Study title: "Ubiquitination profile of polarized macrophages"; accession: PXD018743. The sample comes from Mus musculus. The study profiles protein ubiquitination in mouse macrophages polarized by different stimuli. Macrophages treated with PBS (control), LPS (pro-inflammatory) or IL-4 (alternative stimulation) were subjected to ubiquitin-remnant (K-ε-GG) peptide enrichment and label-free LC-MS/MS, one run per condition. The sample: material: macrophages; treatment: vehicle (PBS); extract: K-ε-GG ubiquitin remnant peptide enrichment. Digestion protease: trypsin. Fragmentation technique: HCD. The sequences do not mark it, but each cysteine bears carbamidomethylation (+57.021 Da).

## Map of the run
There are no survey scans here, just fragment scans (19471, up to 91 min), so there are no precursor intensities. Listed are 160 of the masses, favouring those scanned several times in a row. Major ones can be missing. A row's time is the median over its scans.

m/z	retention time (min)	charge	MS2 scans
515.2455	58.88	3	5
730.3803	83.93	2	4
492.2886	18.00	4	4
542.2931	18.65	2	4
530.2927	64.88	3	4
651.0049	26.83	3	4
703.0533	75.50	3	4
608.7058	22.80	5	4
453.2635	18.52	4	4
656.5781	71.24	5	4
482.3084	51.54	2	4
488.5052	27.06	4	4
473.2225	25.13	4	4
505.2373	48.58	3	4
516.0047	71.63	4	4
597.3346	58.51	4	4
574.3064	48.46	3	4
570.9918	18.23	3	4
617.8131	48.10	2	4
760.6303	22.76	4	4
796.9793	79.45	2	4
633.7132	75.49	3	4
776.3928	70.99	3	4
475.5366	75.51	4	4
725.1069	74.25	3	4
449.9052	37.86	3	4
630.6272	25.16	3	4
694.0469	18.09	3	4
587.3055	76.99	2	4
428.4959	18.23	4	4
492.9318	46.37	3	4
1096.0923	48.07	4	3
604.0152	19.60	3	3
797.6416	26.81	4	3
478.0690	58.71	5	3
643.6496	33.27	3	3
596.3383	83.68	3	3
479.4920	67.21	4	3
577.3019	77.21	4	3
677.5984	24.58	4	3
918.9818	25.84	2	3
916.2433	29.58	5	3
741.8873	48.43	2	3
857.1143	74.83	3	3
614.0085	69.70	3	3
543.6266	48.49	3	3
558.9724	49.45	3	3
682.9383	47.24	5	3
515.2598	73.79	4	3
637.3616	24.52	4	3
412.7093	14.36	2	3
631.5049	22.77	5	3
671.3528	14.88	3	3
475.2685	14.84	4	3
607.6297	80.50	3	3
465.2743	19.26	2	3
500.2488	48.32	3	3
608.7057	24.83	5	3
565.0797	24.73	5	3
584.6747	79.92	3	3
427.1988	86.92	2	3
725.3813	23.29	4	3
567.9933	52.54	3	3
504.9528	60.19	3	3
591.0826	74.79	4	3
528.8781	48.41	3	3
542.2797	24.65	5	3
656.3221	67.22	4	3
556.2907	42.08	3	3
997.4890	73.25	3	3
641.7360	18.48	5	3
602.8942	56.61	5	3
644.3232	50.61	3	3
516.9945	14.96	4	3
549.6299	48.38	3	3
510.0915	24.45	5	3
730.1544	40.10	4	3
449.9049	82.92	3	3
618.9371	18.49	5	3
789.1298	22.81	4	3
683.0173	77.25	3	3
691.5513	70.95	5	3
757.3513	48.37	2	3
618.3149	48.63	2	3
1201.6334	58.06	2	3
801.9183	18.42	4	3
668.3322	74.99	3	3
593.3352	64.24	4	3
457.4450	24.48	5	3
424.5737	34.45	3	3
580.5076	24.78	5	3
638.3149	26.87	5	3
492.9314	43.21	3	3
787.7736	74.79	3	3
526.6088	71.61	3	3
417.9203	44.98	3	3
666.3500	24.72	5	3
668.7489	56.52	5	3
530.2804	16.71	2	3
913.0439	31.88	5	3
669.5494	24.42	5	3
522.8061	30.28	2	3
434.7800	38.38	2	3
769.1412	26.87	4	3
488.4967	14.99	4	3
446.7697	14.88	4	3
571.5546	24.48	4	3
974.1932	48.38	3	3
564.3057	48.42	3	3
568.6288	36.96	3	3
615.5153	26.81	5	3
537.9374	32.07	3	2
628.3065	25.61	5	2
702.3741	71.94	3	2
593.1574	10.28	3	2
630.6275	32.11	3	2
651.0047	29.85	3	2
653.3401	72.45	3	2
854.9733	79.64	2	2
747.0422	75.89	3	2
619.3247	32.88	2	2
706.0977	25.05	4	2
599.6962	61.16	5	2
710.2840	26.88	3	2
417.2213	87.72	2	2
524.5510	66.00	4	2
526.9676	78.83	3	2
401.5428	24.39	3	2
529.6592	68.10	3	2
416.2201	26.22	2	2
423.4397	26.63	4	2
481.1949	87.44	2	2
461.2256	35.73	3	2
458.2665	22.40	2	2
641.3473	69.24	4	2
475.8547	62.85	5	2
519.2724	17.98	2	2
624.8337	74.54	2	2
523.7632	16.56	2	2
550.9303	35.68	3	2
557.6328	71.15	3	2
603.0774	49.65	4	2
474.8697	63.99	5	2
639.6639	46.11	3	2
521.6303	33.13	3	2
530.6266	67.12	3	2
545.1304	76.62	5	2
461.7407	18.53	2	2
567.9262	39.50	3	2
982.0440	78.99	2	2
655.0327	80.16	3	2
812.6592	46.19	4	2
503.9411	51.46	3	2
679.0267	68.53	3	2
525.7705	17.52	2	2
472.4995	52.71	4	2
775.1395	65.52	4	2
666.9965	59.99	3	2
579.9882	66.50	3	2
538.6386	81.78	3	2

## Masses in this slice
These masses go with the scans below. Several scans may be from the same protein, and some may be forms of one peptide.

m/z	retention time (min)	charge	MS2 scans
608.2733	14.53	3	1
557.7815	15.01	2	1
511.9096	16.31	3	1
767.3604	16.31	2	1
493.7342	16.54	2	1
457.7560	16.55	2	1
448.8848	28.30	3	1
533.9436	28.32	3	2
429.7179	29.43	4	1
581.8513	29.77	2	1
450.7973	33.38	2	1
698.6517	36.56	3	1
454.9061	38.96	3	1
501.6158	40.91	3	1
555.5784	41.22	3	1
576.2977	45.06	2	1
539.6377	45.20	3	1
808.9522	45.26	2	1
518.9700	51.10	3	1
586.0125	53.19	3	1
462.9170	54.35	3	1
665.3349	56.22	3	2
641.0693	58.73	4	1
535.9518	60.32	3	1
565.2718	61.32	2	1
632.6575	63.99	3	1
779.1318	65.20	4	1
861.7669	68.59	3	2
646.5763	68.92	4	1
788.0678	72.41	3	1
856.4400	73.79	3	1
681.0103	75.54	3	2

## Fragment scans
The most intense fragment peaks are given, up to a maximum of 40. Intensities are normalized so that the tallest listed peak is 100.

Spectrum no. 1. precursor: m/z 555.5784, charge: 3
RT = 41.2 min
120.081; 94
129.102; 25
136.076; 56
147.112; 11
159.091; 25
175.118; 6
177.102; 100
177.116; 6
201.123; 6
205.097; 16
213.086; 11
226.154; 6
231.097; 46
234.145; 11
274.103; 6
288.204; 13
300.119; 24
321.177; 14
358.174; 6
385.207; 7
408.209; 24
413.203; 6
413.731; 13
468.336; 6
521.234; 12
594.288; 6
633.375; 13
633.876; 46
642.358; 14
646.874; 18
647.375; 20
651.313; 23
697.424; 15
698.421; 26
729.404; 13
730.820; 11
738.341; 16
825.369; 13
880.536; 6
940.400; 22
Match: GFYDK(gg)DSSGWSSSK
Confidence: very strong, 99%
Peaks accounted for: 120.081 Imm-F, 129.102 y1-H2O, 136.076 Imm-Y, 147.112 y1, 159.091 Imm-W, 177.102 a2, 205.097 b2, 234.145 y2, 321.177 y3, 358.174 internal DK(gg), 408.209 y4, 521.234 internal YDK(gg), 594.288 y5, 651.313 y6, 730.820 y12^2, 738.341 y7, 825.369 y8, 940.400 y9

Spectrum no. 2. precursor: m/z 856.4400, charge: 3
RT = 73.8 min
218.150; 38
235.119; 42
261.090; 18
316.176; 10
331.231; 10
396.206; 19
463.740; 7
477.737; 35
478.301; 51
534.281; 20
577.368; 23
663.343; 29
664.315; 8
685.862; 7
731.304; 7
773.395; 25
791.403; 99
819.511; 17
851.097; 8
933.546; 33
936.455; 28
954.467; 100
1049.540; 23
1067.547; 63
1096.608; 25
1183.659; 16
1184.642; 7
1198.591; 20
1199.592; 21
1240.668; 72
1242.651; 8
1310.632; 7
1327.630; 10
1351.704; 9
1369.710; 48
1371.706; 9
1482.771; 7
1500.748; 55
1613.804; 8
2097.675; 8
Match: HPVSLEQYLMEGSYNK(gg)VFLAK
Confidence: very strong, 99%
Peaks accounted for: 218.150 y2, 235.119 b2, 261.090 internal ME, 316.176 b3-H2O, 331.231 y3, 396.206 b7^2, 477.737 b8^2, 478.301 y4, 534.281 b9^2, 577.368 y5, 663.343 b6, 664.315 b11^2, 773.395 b7-H2O, 791.403 b7, 819.511 y6, 933.546 y7, 936.455 b8-H2O, 954.467 b8, 1049.540 b9-H2O, 1067.547 b9, 1096.608 y8, 1183.659 y9, 1198.591 b10, 1199.592 b10 13C, 1240.668 y10, 1327.630 b11, 1351.704 y11-H2O, 1369.710 y11, 1500.748 y12

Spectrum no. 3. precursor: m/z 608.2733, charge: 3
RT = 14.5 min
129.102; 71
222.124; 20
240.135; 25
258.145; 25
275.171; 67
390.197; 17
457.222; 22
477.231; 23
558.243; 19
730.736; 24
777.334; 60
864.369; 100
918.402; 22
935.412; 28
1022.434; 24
Match: EKDAN(deam)K(gg)SASGDQSDQK
Confidence: strong, 85%
Peaks accounted for: 129.102 y1-H2O, 240.135 b2-H2O, 258.145 b2, 275.171 y2, 390.197 y3, 477.231 y4, 777.334 y7, 864.369 y8, 935.412 y9, 1022.434 y10

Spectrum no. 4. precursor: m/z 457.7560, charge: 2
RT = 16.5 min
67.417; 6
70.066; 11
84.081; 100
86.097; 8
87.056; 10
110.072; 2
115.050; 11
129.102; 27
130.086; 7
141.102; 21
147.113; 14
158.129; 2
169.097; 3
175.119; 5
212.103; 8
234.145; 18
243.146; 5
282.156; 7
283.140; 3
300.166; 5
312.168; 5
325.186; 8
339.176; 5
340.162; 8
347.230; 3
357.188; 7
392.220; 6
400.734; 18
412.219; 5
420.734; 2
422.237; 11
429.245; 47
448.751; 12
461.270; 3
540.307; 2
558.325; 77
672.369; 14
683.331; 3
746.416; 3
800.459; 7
Match: K(gg)NPNLSK
Confidence: very strong, 99%
Peaks accounted for: 70.066 Imm-P, 84.081 Imm-K-NH3, 86.097 Imm-L/I, 87.056 Imm-N, 129.102 y1-H2O, 130.086 y1-NH3, 147.113 y1, 234.145 y2, 325.186 internal PNL, 339.176 b2-H2O, 340.162 b2-NH3, 347.230 y3, 357.188 b2, 412.219 internal PNLS, 448.751 prec-H2O^2, 461.270 y4, 558.325 y5, 672.369 y6

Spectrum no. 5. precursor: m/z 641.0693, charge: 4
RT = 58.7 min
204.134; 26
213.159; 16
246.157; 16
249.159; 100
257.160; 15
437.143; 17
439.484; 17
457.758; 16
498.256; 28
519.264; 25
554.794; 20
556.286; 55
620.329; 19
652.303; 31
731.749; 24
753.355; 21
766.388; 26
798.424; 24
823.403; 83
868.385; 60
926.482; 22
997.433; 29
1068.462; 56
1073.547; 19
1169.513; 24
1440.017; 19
Match: GNLPGVQHK(gg)SFLTAEDCFELGK
Confidence: strong, 90%
Peaks accounted for: 204.134 y2, 257.160 a3, 519.264 internal PGVQH, 753.355 y6, 868.385 y7, 997.433 y8, 1068.462 y9, 1169.513 y10

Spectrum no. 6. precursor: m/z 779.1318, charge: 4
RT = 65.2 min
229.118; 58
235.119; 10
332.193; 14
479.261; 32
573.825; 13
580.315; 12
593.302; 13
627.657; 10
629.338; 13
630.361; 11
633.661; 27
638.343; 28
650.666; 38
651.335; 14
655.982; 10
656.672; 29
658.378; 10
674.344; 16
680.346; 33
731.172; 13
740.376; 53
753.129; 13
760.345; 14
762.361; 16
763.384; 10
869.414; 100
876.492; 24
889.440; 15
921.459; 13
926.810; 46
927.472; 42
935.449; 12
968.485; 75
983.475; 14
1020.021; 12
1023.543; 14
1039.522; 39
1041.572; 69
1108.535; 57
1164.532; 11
Match: no peptide assigned

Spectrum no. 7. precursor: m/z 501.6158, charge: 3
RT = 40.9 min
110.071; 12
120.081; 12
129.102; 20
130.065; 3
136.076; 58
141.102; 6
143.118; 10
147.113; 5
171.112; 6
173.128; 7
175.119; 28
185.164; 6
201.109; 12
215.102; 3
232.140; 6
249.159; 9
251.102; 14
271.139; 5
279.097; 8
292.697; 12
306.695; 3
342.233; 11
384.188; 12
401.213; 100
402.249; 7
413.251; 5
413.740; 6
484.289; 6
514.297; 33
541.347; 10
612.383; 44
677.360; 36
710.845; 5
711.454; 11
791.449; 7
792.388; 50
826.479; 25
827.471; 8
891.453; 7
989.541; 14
Match: KK(gg)GIAVDYLPER
Confidence: strong, 95%
Peaks accounted for: 136.076 Imm-Y, 143.118 internal GI-CO, 171.112 internal GI, 175.119 y1, 201.109 y3^2, 215.102 internal VD, 251.102 internal DY-CO, 279.097 internal DY, 306.695 b5^2, 384.188 y3-NH3, 401.213 y3, 413.251 internal K(gg)GI, 413.740 b7^2, 484.289 internal K(gg)GIA, 514.297 y4, 541.347 b4, 612.383 b5, 677.360 y5, 711.454 b6, 792.388 y6, 826.479 b7, 891.453 y7, 989.541 b8

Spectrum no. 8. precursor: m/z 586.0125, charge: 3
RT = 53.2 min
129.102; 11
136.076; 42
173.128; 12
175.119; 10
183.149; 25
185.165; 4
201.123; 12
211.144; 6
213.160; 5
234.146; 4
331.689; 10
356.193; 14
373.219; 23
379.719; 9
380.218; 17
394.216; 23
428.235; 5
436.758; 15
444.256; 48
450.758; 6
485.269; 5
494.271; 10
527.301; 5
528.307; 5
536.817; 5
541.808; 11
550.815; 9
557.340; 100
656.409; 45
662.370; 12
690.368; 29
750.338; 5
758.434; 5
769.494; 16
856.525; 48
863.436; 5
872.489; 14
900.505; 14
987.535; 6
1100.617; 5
Match: RK(gg)QYPISLVLAPTR
Confidence: very strong, 99%
Peaks accounted for: 136.076 Imm-Y, 173.128 internal IS-CO, 175.119 y1, 183.149 internal PI-CO, 185.165 internal LV-CO, 201.123 internal IS, 211.144 internal PI, 213.160 internal LV, 356.193 y3-NH3, 373.219 y3, 394.216 b5^2, 444.256 y4, 450.758 b6^2, 485.269 b7-H2O^2, 494.271 b7^2, 527.301 b3, 541.808 b8-H2O^2, 550.815 b8^2, 557.340 y5, 656.409 y6, 662.370 a4, 690.368 b4, 769.494 y7, 856.525 y8, 900.505 b6, 987.535 b7, 1100.617 b8

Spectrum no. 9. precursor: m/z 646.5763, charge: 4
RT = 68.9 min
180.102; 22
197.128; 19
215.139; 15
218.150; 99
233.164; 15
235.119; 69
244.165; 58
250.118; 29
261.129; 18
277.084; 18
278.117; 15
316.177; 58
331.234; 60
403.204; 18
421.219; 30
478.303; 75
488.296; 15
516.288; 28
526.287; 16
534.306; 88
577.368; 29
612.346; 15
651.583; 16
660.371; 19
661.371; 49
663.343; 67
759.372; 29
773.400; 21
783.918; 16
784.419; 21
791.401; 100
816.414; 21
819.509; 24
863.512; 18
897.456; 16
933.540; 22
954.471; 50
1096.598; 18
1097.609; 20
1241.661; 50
Relative to scan 2, this peptide measures about 15.98 Da heavier. Shared peaks include that scan's b8, y2, y3, y4, y5, y6, y7 and y8.
Match: HPVSLEQYLM(ox)EGSYNK(gg)VFLAK
Confidence: very strong, 99%
Peaks accounted for: 197.128 internal PV, 218.150 y2, 235.119 b2, 277.084 internal M(ox)E, 316.177 b3-H2O, 331.234 y3, 403.204 b4-H2O, 421.219 b4, 478.303 y4, 516.288 b5-H2O, 526.287 internal PVSLE, 534.306 b5, 577.368 y5, 663.343 b6, 773.400 b7-H2O, 791.401 b7, 819.509 y6, 933.540 y7, 954.471 b8, 1096.598 y8, 1097.609 y8 13C

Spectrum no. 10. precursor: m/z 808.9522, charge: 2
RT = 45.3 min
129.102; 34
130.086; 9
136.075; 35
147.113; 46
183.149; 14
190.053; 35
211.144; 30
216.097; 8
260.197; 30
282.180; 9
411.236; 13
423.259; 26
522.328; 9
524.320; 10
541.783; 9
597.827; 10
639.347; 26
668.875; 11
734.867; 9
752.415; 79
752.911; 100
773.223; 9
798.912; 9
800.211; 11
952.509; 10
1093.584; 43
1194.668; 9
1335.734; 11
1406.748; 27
Match: LPAK(gg)DIQTNVYIK
Confidence: very strong, 99%
Peaks accounted for: 129.102 y1-H2O, 130.086 y1-NH3, 136.075 Imm-Y, 147.113 y1, 183.149 a2, 211.144 b2, 216.097 internal TN, 260.197 y2, 282.180 b3, 411.236 internal PAK(gg), 423.259 y3, 522.328 y4, 524.320 b4, 597.827 b10^2, 639.347 b5, 752.415 y12^2, 752.911 y12^2 13C, 1093.584 y9, 1335.734 y10, 1406.748 y11

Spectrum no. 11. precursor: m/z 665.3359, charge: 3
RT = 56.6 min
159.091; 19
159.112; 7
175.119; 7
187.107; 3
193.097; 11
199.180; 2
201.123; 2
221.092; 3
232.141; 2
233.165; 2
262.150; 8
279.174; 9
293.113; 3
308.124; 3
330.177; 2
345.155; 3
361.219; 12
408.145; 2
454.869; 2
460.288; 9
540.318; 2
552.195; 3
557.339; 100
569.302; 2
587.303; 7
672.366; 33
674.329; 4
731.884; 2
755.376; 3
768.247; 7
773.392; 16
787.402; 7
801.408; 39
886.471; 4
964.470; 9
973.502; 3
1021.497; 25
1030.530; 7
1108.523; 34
Match: VSK(gg)SAWLSGYEDPVVSR
Confidence: very strong, 99%
Peaks accounted for: 159.091 Imm-W, 159.112 a2, 175.119 y1, 187.107 b2, 193.097 internal GY-CO, 201.123 internal LS, 221.092 internal GY, 262.150 y2, 279.174 y5^2, 293.113 internal YE, 308.124 internal SGY, 330.177 internal SK(gg), 345.155 internal SAW, 361.219 y3, 460.288 y4, 540.318 y5-NH3, 557.339 y5, 569.302 b5-H2O, 672.366 y6, 755.376 b6-H2O, 773.392 b6, 801.408 y7, 886.471 b7, 964.470 y8, 973.502 b8, 1021.497 y9, 1030.530 b9, 1108.523 y10

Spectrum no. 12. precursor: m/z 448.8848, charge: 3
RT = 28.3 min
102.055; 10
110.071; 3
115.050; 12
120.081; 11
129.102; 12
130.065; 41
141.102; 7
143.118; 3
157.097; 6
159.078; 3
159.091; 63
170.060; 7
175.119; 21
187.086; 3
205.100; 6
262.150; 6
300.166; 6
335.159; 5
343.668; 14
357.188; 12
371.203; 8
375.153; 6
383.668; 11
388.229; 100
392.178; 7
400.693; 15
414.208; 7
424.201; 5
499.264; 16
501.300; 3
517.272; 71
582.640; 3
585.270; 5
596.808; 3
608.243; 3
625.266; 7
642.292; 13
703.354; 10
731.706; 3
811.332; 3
Match: GGK(gg)GNNWEGGVR
Confidence: very strong, 99%
Peaks accounted for: 102.055 Imm-E, 115.050 b2, 129.102 internal GV-CO, 157.097 internal GV, 159.091 Imm-W, 175.119 y1, 300.166 internal GK(gg), 343.668 y6-NH3^2, 357.188 b3, 371.203 y4-NH3, 388.229 y4, 414.208 b4, 499.264 y5-H2O, 517.272 y5, 625.266 b6-NH3, 642.292 b6, 703.354 y6

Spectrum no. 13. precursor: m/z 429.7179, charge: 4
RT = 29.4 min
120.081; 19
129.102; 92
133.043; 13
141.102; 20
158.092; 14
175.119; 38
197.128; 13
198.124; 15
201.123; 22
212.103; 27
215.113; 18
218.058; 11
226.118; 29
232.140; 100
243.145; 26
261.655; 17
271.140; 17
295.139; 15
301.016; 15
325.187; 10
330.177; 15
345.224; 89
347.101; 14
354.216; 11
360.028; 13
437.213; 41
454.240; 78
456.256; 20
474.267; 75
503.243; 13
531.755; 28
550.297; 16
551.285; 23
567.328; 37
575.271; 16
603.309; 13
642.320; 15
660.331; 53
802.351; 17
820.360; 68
Match: KNPNLSK(gg)CGEELGR
Confidence: very strong, 99%
Peaks accounted for: 133.043 Imm-C(cam), 158.092 y1-NH3, 175.119 y1, 201.123 internal LS, 212.103 internal NP, 215.113 y2-NH3, 218.058 internal CG, 226.118 b2-NH3, 232.140 y2, 243.145 b2, 325.187 internal PNL, 330.177 internal SK(gg), 345.224 y3, 347.101 internal CGE, 437.213 b4-NH3, 454.240 b4, 456.256 y4-H2O, 474.267 y4, 531.755 y8^2, 550.297 b5-NH3, 567.328 b5, 575.271 y9^2, 603.309 y5, 642.320 y6-H2O, 660.331 y6, 802.351 y7-H2O, 820.360 y7

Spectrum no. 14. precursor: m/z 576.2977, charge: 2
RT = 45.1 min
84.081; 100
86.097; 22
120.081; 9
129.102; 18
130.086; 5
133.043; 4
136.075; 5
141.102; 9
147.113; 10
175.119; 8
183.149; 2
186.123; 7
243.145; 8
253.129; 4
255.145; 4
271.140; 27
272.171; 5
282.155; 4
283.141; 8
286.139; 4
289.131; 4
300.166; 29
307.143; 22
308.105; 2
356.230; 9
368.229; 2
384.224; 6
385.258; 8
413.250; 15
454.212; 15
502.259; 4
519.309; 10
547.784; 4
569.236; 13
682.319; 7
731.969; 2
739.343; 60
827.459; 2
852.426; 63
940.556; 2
Match: GK(gg)IGLDFCK
Confidence: very strong, 99%
Peaks accounted for: 84.081 Imm-K-NH3, 86.097 Imm-L/I, 120.081 Imm-F, 129.102 y1-H2O, 130.086 y1-NH3, 133.043 Imm-C(cam), 147.113 y1, 272.171 a2, 282.155 b2-H2O, 283.141 b2-NH3, 286.139 internal GLD, 289.131 y2-H2O, 300.166 b2, 307.143 y2, 308.105 internal FC, 356.230 internal K(gg)I, 385.258 a3, 413.250 b3, 454.212 y3, 547.784 y8^2, 569.236 y4, 682.319 y5, 739.343 y6, 852.426 y7

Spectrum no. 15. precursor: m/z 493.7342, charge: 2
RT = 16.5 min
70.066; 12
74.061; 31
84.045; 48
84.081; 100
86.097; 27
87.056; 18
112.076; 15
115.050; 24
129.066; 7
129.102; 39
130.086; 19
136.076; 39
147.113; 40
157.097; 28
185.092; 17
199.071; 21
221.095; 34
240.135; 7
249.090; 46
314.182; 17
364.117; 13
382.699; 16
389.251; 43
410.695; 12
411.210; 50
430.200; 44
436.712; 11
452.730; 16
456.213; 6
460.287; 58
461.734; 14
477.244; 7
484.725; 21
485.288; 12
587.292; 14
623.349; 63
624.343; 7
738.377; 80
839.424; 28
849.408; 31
Match: M(ox)TDYAK(gg)K
Confidence: very strong, 99%
Peaks accounted for: 74.061 Imm-T, 84.081 Imm-K-NH3, 129.102 y1-H2O, 130.086 y1-NH3, 136.076 Imm-Y, 147.113 y1, 185.092 b2-CH4SO, 221.095 a2, 249.090 b2, 314.182 internal AK(gg), 364.117 b3, 389.251 y2, 411.210 y6-H2O^2, 460.287 y3, 461.734 prec-CH4SO^2, 477.244 internal YAK(gg), 484.725 prec-H2O^2, 623.349 y4, 738.377 y5, 839.424 y6

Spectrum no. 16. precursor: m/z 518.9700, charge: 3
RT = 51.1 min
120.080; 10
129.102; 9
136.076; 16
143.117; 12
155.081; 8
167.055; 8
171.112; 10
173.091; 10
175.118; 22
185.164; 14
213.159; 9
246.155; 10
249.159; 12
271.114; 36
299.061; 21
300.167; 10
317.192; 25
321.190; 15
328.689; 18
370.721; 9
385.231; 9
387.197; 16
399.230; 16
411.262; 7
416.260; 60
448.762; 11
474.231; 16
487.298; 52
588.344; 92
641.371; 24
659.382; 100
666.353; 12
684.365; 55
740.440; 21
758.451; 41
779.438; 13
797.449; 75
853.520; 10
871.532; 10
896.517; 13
Match: SGK(gg)SPILVATAVAAR
Confidence: very strong, 99%
Peaks accounted for: 143.117 internal VA-CO, 155.081 internal AT-H2O, 171.112 internal VA, 173.091 internal AT, 175.118 y1, 185.164 internal LV-CO, 213.159 internal LV, 246.155 y2, 300.167 y3-NH3, 317.192 y3, 321.190 y7-H2O^2, 370.721 y8-H2O^2, 387.197 b3, 399.230 b7^2, 411.262 internal SPIL, 416.260 y4, 448.762 b8^2, 474.231 b4, 487.298 y5, 588.344 y6, 641.371 y7-H2O, 659.382 y7, 666.353 b6-H2O, 684.365 b6, 740.440 y8-H2O, 758.451 y8, 779.438 b7-H2O, 797.449 b7, 853.520 y9-H2O, 871.532 y9, 896.517 b8

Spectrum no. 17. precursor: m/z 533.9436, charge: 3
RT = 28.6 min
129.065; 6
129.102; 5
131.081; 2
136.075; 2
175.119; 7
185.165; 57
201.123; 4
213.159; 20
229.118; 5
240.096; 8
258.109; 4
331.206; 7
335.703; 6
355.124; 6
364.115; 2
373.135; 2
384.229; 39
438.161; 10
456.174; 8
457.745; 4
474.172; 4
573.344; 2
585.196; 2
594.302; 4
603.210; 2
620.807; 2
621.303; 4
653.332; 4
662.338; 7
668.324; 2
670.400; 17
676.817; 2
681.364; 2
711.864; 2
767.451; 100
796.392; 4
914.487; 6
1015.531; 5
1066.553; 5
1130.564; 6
Match: IVEQDTM(ox)PPK(gg)GVR
Confidence: very strong, 99%
Peaks accounted for: 175.119 y1, 185.165 a2, 201.123 internal VE-CO, 213.159 b2, 229.118 internal VE, 240.096 internal EQ-H2O, 258.109 internal EQ, 331.206 y3, 335.703 y5^2, 355.124 internal EQD-H2O, 364.115 internal DTM(ox), 373.135 internal EQD, 384.229 y6^2, 457.745 y7^2, 573.344 y4, 620.807 y10-H2O^2, 621.303 y10-NH3^2, 668.324 b6-H2O, 670.400 y5, 767.451 y6, 914.487 y7, 1015.531 y8, 1130.564 y9

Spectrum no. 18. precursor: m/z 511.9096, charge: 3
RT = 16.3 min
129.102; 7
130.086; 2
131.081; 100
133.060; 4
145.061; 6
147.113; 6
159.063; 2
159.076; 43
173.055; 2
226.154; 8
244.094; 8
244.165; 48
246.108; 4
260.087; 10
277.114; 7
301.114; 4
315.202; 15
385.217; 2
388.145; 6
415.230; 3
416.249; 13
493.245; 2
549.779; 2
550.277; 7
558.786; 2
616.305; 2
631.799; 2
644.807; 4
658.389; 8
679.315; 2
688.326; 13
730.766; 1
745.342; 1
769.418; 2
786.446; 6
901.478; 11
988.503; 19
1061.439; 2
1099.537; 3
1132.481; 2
Match: SASGDQSDQK(gg)TAPK
Confidence: very strong, 99%
Peaks accounted for: 129.102 y1-H2O, 130.086 y1-NH3, 131.081 a2, 145.061 internal SG, 147.113 y1, 159.076 b2, 173.055 internal GD, 226.154 y2-H2O, 244.094 internal DQ, 244.165 y2, 246.108 b3, 260.087 internal SGD, 301.114 internal GDQ, 315.202 y3, 385.217 y6-NH3^2, 388.145 internal SGDQ, 415.230 internal K(gg)TA, 416.249 y4, 549.779 y9-H2O^2, 550.277 y9-NH3^2, 558.786 y9^2, 616.305 y10^2, 644.807 y11^2, 658.389 y5, 679.315 y12-H2O^2, 688.326 y12^2, 769.418 y6-NH3, 786.446 y6, 901.478 y7, 988.503 y8, 1099.537 y9-NH3

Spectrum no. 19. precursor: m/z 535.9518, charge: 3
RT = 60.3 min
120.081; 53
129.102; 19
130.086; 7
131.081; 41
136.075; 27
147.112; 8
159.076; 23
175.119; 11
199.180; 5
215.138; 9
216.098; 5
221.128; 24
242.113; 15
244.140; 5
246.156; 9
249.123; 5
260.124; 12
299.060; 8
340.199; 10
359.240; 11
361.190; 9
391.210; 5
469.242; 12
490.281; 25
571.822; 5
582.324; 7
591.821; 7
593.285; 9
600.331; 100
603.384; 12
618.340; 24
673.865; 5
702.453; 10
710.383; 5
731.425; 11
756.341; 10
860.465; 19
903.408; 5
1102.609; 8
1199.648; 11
Match: SATFPK(gg)EIQMLAR
Confidence: very strong, 99%
Peaks accounted for: 120.081 Imm-F, 131.081 a2, 159.076 b2, 175.119 y1, 221.128 internal TF-CO, 242.113 b3-H2O, 246.156 y2, 249.123 internal TF, 260.124 b3, 340.199 internal PK(gg), 359.240 y3, 469.242 internal PK(gg)E, 490.281 y4, 582.324 internal PK(gg)EI, 591.821 y9-NH3^2, 600.331 y9^2, 618.340 y5, 673.865 y10^2, 710.383 internal PK(gg)EIQ, 731.425 y6, 860.465 y7, 1102.609 y8, 1199.648 y9

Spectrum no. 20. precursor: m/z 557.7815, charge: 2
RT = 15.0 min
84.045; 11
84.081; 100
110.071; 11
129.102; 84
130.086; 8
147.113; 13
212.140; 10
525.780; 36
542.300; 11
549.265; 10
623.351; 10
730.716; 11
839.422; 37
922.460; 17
Against scan 15, the neutral mass is about 128.09 Da heavier. Recurring here: scan 15's y1, y4 and y6.
Match: KM(ox)TDYAK(gg)K
Confidence: strong, 90%
Peaks accounted for: 84.081 Imm-K-NH3, 129.102 y1-H2O, 130.086 y1-NH3, 147.113 y1, 212.140 b2-CH4SO, 525.780 prec-CH4SO^2, 549.265 prec-NH3^2, 623.351 y4, 839.422 y6, 922.460 y7-CH4SO

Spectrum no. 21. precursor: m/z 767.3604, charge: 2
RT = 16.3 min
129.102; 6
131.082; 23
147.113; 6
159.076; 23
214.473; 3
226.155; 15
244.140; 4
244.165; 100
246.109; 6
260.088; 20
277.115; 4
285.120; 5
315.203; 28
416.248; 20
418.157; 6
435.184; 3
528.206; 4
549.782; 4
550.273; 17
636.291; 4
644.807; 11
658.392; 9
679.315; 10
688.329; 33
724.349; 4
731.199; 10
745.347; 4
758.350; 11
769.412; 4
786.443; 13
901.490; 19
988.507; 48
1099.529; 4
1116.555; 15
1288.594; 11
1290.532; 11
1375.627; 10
The same neutral mass as scan 18, in a different charge state and at about the same time. The peaks in common include scan 18's y3, y4, y5, y6, y7, y8, y11^2 and y12^2.
Match: SASGDQSDQK(gg)TAPK
Confidence: very strong, 99%
Peaks accounted for: 129.102 y1-H2O, 131.082 a2, 147.113 y1, 159.076 b2, 226.155 y2-H2O, 244.165 y2, 246.109 b3, 260.088 internal SGD, 285.120 b4-H2O, 315.203 y3, 416.248 y4, 418.157 b5, 528.206 b6-H2O, 549.782 y9-H2O^2, 550.273 y9-NH3^2, 636.291 y11-NH3^2, 644.807 y11^2, 658.392 y5, 679.315 y12-H2O^2, 688.329 y12^2, 758.350 prec-H2O^2, 769.412 y6-NH3, 786.443 y6, 901.490 y7, 988.507 y8, 1099.529 y9-NH3, 1116.555 y9, 1288.594 y11, 1290.532 b12, 1375.627 y12

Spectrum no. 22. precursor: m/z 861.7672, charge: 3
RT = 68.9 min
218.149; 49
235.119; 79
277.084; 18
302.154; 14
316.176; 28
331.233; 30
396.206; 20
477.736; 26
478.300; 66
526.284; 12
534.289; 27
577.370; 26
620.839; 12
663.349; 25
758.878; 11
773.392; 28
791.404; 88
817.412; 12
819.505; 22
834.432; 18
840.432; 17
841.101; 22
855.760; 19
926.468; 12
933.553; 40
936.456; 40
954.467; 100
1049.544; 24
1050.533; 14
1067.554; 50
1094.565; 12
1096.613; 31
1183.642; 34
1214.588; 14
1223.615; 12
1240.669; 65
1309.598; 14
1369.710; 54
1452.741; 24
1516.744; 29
Same neutral mass as scan 9, at another charge and at about the same time. The peaks in common include scan 9's b8, y2, y3, y4, y5, y6, y7 and y8.
Match: HPVSLEQYLM(ox)EGSYNK(gg)VFLAK
Confidence: very strong, 99%
Peaks accounted for: 218.149 y2, 235.119 b2, 277.084 internal M(ox)E, 316.176 b3-H2O, 331.233 y3, 396.206 b7^2, 477.736 b8^2, 478.300 y4, 526.284 internal PVSLE, 577.370 y5, 620.839 y10^2, 663.349 b6, 758.878 y12^2, 773.392 b7-H2O, 791.404 b7, 819.505 y6, 840.432 prec-CH4SO^3, 855.760 prec-H2O^3, 926.468 a8, 933.553 y7, 936.456 b8-H2O, 954.467 b8, 1049.544 b9-H2O, 1050.533 b9-NH3, 1067.554 b9, 1096.613 y8, 1183.642 y9, 1214.588 b10, 1223.615 y20^2, 1240.669 y10, 1369.710 y11, 1452.741 y12-CH4SO, 1516.744 y12

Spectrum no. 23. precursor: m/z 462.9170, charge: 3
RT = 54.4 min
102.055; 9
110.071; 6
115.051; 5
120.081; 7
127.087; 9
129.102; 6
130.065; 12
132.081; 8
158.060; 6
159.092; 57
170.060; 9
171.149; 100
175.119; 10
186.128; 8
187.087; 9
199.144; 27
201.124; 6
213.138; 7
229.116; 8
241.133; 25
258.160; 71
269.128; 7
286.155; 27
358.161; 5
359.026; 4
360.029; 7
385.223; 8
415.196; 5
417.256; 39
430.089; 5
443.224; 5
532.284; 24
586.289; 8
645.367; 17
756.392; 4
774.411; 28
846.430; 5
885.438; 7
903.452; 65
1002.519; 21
Match: VVWVEEIDK(gg)R
Confidence: weak, 50%
Runners-up: VVWVEELDK(gg)R - weak, 50%
Peaks accounted for (first sequence): 102.055 Imm-E, 159.092 Imm-W, 171.149 a2, 175.119 y1, 199.144 b2, 201.124 internal VE-CO, 229.116 internal VE, 258.160 internal VW-CO, 286.155 internal VW, 358.161 internal VEE, 385.223 b3, 415.196 internal WVE, 417.256 y2, 443.224 y6-H2O^2, 532.284 y3, 586.289 y8-NH3^2, 645.367 y4, 756.392 y5-H2O, 774.411 y5, 885.438 y6-H2O, 903.452 y6, 1002.519 y7

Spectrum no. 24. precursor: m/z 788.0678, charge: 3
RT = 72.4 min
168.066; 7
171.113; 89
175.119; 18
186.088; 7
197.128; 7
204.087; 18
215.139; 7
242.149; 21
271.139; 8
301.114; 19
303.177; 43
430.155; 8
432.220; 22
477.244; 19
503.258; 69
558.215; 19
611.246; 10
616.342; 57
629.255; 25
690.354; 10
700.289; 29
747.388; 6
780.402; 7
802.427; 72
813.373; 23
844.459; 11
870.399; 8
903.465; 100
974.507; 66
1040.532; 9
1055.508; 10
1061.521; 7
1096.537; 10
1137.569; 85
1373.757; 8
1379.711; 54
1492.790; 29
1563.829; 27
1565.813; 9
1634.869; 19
Match: AVAGGDEQAAIK(gg)YATWLAEQR
Confidence: very strong, 99%
Peaks accounted for: 171.113 b2, 175.119 y1, 186.088 internal AGG, 242.149 b3, 271.139 internal QAA, 301.114 internal AGGD, 303.177 y2, 430.155 internal GDEQ, 432.220 y3, 477.244 internal K(gg)YA, 503.258 y4, 616.342 y5, 690.354 y10^2, 802.427 y6, 870.399 b10, 903.465 y7, 974.507 y8, 1096.537 y19^2, 1137.569 y9, 1379.711 y10, 1492.790 y11, 1563.829 y12, 1634.869 y13

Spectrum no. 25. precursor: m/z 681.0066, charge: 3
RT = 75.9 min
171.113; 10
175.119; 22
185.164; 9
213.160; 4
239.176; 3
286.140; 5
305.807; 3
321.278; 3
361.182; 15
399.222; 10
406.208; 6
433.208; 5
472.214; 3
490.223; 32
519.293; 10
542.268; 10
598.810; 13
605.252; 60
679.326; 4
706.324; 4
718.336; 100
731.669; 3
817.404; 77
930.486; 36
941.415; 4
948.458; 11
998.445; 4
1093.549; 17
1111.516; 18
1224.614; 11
Match: IGLDFCK(gg)YLVLDEADR
Confidence: very strong, 99%
Peaks accounted for: 171.113 b2, 175.119 y1, 185.164 internal LV-CO, 213.160 internal LV, 286.140 internal GLD, 361.182 y3, 399.222 b4, 406.208 internal K(gg)Y, 433.208 internal GLDF, 472.214 y4-H2O, 490.223 y4, 519.293 internal K(gg)YL, 605.252 y5, 679.326 internal CK(gg)YL, 706.324 b6, 718.336 y6, 817.404 y7, 930.486 y8, 948.458 b7, 1093.549 y9, 1111.516 b8, 1224.614 b9

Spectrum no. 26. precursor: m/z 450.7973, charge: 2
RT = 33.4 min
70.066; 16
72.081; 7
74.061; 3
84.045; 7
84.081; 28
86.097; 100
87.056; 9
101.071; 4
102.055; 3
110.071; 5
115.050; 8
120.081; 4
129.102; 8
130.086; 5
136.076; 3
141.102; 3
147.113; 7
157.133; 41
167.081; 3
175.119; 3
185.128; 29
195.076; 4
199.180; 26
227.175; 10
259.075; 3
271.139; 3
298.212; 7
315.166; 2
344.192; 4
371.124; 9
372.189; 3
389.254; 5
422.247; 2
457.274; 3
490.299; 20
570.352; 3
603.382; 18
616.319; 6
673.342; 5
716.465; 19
Match: ALLLTK(gg)K
Confidence: strong, 85%
Peaks accounted for: 74.061 Imm-T, 84.081 Imm-K-NH3, 86.097 Imm-L/I, 129.102 y1-H2O, 130.086 y1-NH3, 147.113 y1, 157.133 a2, 185.128 b2, 199.180 internal LL-CO, 227.175 internal LL, 298.212 b3, 344.192 internal TK(gg), 389.254 y2, 457.274 internal LTK(gg), 490.299 y3, 603.382 y4, 716.465 y5

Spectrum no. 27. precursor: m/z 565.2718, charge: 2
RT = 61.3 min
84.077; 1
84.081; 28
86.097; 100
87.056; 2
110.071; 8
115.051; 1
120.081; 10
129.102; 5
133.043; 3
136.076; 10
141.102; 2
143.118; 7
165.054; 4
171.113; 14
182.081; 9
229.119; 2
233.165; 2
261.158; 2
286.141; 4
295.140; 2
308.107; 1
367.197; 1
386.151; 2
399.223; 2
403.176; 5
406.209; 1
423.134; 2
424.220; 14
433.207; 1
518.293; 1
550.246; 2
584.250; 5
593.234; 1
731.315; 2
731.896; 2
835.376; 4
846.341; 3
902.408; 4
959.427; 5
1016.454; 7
Against scan 25, the neutral mass is about 911.47 Da lighter. Shared peaks include scan 25's b2 and b4. Shifted by that mass: scan 25's y9 to 182.081 (y1 here).
Match: IGLDFCK(gg)Y
Confidence: very strong, 99%
Peaks accounted for: 86.097 Imm-L/I, 120.081 Imm-F, 133.043 Imm-C(cam), 136.076 Imm-Y, 143.118 a2, 171.113 b2, 182.081 y1, 229.119 internal LD, 286.141 internal GLD, 308.107 internal FC, 399.223 b4, 403.176 internal CK(gg), 406.209 y2-H2O, 423.134 internal DFC, 424.220 y2, 433.207 internal GLDF, 550.246 internal FCK(gg), 584.250 y3, 731.315 y4, 846.341 y5, 959.427 y6, 1016.454 y7

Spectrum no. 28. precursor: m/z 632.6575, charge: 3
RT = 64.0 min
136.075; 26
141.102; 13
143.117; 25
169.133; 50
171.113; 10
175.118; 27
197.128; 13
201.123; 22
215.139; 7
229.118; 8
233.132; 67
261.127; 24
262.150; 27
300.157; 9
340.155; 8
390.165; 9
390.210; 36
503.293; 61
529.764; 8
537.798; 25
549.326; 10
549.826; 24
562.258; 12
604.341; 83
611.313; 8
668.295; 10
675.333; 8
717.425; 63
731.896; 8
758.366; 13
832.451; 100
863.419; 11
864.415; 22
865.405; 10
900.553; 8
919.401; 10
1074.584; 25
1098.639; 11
Match: M(ox)LEDLGFK(gg)DLTLQSR
Confidence: very strong, 99%
Peaks accounted for: 143.117 internal LG-CO, 171.113 internal LG, 175.118 y1, 197.128 b2-CH4SO, 201.123 internal DL-CO, 215.139 internal LT, 229.118 internal DL, 233.132 a2, 261.127 b2, 262.150 y2, 390.165 b3, 390.210 y3, 503.293 y4, 537.798 y8^2, 562.258 internal GFK(gg)D, 604.341 y5, 717.425 y6, 758.366 b7-CH4SO, 832.451 y7, 1074.584 y8

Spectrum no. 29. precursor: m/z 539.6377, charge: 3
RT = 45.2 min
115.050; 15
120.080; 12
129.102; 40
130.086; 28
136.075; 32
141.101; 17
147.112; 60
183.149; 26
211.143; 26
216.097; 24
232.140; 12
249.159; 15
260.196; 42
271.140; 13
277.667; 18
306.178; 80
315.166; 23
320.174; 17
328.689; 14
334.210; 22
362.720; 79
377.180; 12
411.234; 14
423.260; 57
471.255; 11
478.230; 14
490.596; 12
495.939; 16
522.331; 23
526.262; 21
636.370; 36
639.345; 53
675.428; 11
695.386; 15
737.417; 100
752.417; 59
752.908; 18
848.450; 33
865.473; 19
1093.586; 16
The same neutral mass as scan 10, in a different charge state and at about the same time. The peaks in common include scan 10's b2, b5, y1, y2, y3, y4 and y9.
Match: LPAK(gg)DIQTNVYIK
Confidence: very strong, 99%
Peaks accounted for: 129.102 y1-H2O, 130.086 y1-NH3, 136.075 Imm-Y, 147.112 y1, 183.149 a2, 211.143 b2, 216.097 internal TN, 260.196 y2, 315.166 internal TNV, 320.174 b5^2, 377.180 internal NVY, 411.234 internal PAK(gg), 423.260 y3, 471.255 internal K(gg)DI, 478.230 internal TNVY, 522.331 y4, 526.262 internal PAK(gg)D, 636.370 y5, 639.345 b5, 737.417 y6, 848.450 y7-NH3, 865.473 y7, 1093.586 y9

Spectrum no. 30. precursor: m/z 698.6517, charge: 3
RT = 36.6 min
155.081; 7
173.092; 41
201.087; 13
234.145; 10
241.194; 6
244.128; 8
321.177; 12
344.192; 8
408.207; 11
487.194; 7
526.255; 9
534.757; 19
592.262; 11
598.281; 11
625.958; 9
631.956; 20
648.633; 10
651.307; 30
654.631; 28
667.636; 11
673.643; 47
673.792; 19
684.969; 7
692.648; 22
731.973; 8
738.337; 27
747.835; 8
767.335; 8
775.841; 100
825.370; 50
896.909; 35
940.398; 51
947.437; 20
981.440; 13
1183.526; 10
Against scan 1, the neutral mass is about 429.22 Da heavier. Shared peaks include that scan's y2, y3, y4, y6, y7, y8 and y9.
Match: EATK(gg)GFYDKDSSGWSSSK
Confidence: very strong, 99%
Peaks accounted for: 173.092 a2, 201.087 b2, 234.145 y2, 244.128 internal DK, 321.177 y3, 344.192 internal TK(gg), 408.207 y4, 526.255 b4-H2O, 534.757 y10^2, 592.262 y11^2, 631.956 y16^3, 651.307 y6, 673.792 y12^2, 692.648 prec-H2O^3, 738.337 y7, 767.335 y14-NH3^2, 775.841 y14^2, 825.370 y8, 896.909 y15^2, 940.398 y9, 947.437 y16^2, 1183.526 y11

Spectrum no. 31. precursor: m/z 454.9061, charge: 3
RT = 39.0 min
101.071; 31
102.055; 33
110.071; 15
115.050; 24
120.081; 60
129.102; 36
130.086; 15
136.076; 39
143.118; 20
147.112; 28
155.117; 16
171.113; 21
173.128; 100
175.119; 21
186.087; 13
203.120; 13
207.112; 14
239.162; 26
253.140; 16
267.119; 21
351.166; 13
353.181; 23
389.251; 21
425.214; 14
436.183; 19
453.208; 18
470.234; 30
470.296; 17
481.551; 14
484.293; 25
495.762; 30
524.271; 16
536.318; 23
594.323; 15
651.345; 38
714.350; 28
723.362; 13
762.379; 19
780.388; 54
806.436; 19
Match: LGQNGIEDFK(gg)K
Confidence: very strong, 99%
Peaks accounted for: 101.071 Imm-Q, 102.055 Imm-E, 120.081 Imm-F, 129.102 y1-H2O, 130.086 y1-NH3, 143.118 a2, 147.112 y1, 171.113 b2, 389.251 y2, 453.208 b5-NH3, 470.234 b5, 536.318 y3, 651.345 y4, 762.379 y5-H2O, 780.388 y5

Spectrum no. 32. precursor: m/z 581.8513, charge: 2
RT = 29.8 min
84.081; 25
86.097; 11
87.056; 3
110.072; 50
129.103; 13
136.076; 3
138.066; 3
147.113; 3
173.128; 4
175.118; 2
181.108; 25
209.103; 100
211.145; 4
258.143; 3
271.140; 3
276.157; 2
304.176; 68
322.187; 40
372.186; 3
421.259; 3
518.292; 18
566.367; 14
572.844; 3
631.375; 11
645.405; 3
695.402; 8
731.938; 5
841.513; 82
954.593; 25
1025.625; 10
Match: HAIPIIK(gg)EK
Confidence: very strong, 99%
Peaks accounted for: 84.081 Imm-K-NH3, 86.097 Imm-L/I, 110.072 Imm-H, 129.103 y1-H2O, 147.113 y1, 181.108 a2, 209.103 b2, 211.145 internal IP, 258.143 y2-H2O, 276.157 y2, 304.176 b3-H2O, 322.187 b3, 372.186 internal K(gg)E, 421.259 y6^2, 518.292 y3, 566.367 internal PIIK(gg), 572.844 prec-H2O^2, 631.375 y4, 645.405 b6, 695.402 internal PIIK(gg)E, 841.513 y6, 954.593 y7, 1025.625 y8

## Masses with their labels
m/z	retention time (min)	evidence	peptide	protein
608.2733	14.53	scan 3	EKDAN(deam)K(gg)SASGDQSDQK	P4ha1
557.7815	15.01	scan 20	KM(ox)TDYAK(gg)K	Psmd8
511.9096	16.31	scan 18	SASGDQSDQK(gg)TAPK	P4ha1
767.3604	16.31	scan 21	SASGDQSDQK(gg)TAPK	P4ha1
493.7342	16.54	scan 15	M(ox)TDYAK(gg)K	Psmd8
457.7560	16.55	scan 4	K(gg)NPNLSK	Psmd8
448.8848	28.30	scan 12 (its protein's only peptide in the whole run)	GGK(gg)GNNWEGGVR	Sts (rests on one peptide)
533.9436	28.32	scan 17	IVEQDTM(ox)PPK(gg)GVR	Ddx3x (or a close relative)
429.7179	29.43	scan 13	KNPNLSK(gg)CGEELGR	Psmd8
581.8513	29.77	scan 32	HAIPIIK(gg)EK	Ddx3x (or a close relative)
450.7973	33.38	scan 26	ALLLTK(gg)K	P4ha1 (or a close relative)
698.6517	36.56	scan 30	EATK(gg)GFYDKDSSGWSSSK	Ddx3x
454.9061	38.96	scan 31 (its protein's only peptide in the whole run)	LGQNGIEDFK(gg)K	Cdc42bpb (or a close relative) (rests on one peptide)
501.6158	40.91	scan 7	KK(gg)GIAVDYLPER	P4ha1
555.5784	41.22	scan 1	GFYDK(gg)DSSGWSSSK	Ddx3x
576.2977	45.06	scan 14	GK(gg)IGLDFCK	Ddx3x (or a close relative)
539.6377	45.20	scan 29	LPAK(gg)DIQTNVYIK	Psmd8
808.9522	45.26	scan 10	LPAK(gg)DIQTNVYIK	Psmd8
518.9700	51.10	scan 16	SGK(gg)SPILVATAVAAR	Ddx3x (or a close relative)
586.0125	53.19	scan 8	RK(gg)QYPISLVLAPTR	Ddx3x (or a close relative)
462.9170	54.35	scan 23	VVWVEEIDK(gg)R (I or L uncertain)	Ddx3x (or a close relative)
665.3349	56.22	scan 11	VSK(gg)SAWLSGYEDPVVSR	a variant or close relative of P4ha1
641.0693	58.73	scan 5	GNLPGVQHK(gg)SFLTAEDCFELGK	P4ha1
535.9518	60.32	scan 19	SATFPK(gg)EIQMLAR	Ddx3x (or a close relative)
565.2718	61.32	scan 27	IGLDFCK(gg)Y	Ddx3x (or a close relative)
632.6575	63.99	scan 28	M(ox)LEDLGFK(gg)DLTLQSR	Rbck1
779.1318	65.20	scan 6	unassigned	-
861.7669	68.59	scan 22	HPVSLEQYLM(ox)EGSYNK(gg)VFLAK	Psmd8
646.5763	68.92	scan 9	HPVSLEQYLM(ox)EGSYNK(gg)VFLAK	Psmd8
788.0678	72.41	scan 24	AVAGGDEQAAIK(gg)YATWLAEQR	Rbck1
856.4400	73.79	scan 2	HPVSLEQYLMEGSYNK(gg)VFLAK	Psmd8
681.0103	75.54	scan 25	IGLDFCK(gg)YLVLDEADR	Ddx3x (or a close relative)

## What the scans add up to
- Scans 1, 8, 14, 16, 17, 19, 23, 25, 27, 30 and 32: 11 peptides of ATP-dependent RNA helicase DDX3X (Ddx3x, Q62167). These scans cover residues 47-64, 209-217, 263-276, 334-351, 364-376, 382-394, 419-428 and 489-503 of its 662 residues. 9 of the peptides could also come from a close relative.
- Scans 2, 4, 9, 10, 13, 15, 20, 22 and 29: 6 peptides of 26S proteasome non-ATPase regulatory subunit 8 (Psmd8, Q9CX56). These scans cover residues 108-121, 218-251 and 301-308 of its 353 residues.
- Scans 3, 5, 7, 11, 18, 21 and 26: 6 peptides of Prolyl 4-hydroxylase subunit alpha-1 (P4ha1, Q60715) or of its close relatives.
- Scans 24 and 28: 2 peptides of RanBP-type and C3HC4-type zinc finger-containing protein 1 (Rbck1, Q9WUB0). These scans cover residues 18-38 and 151-165 of its 508 residues.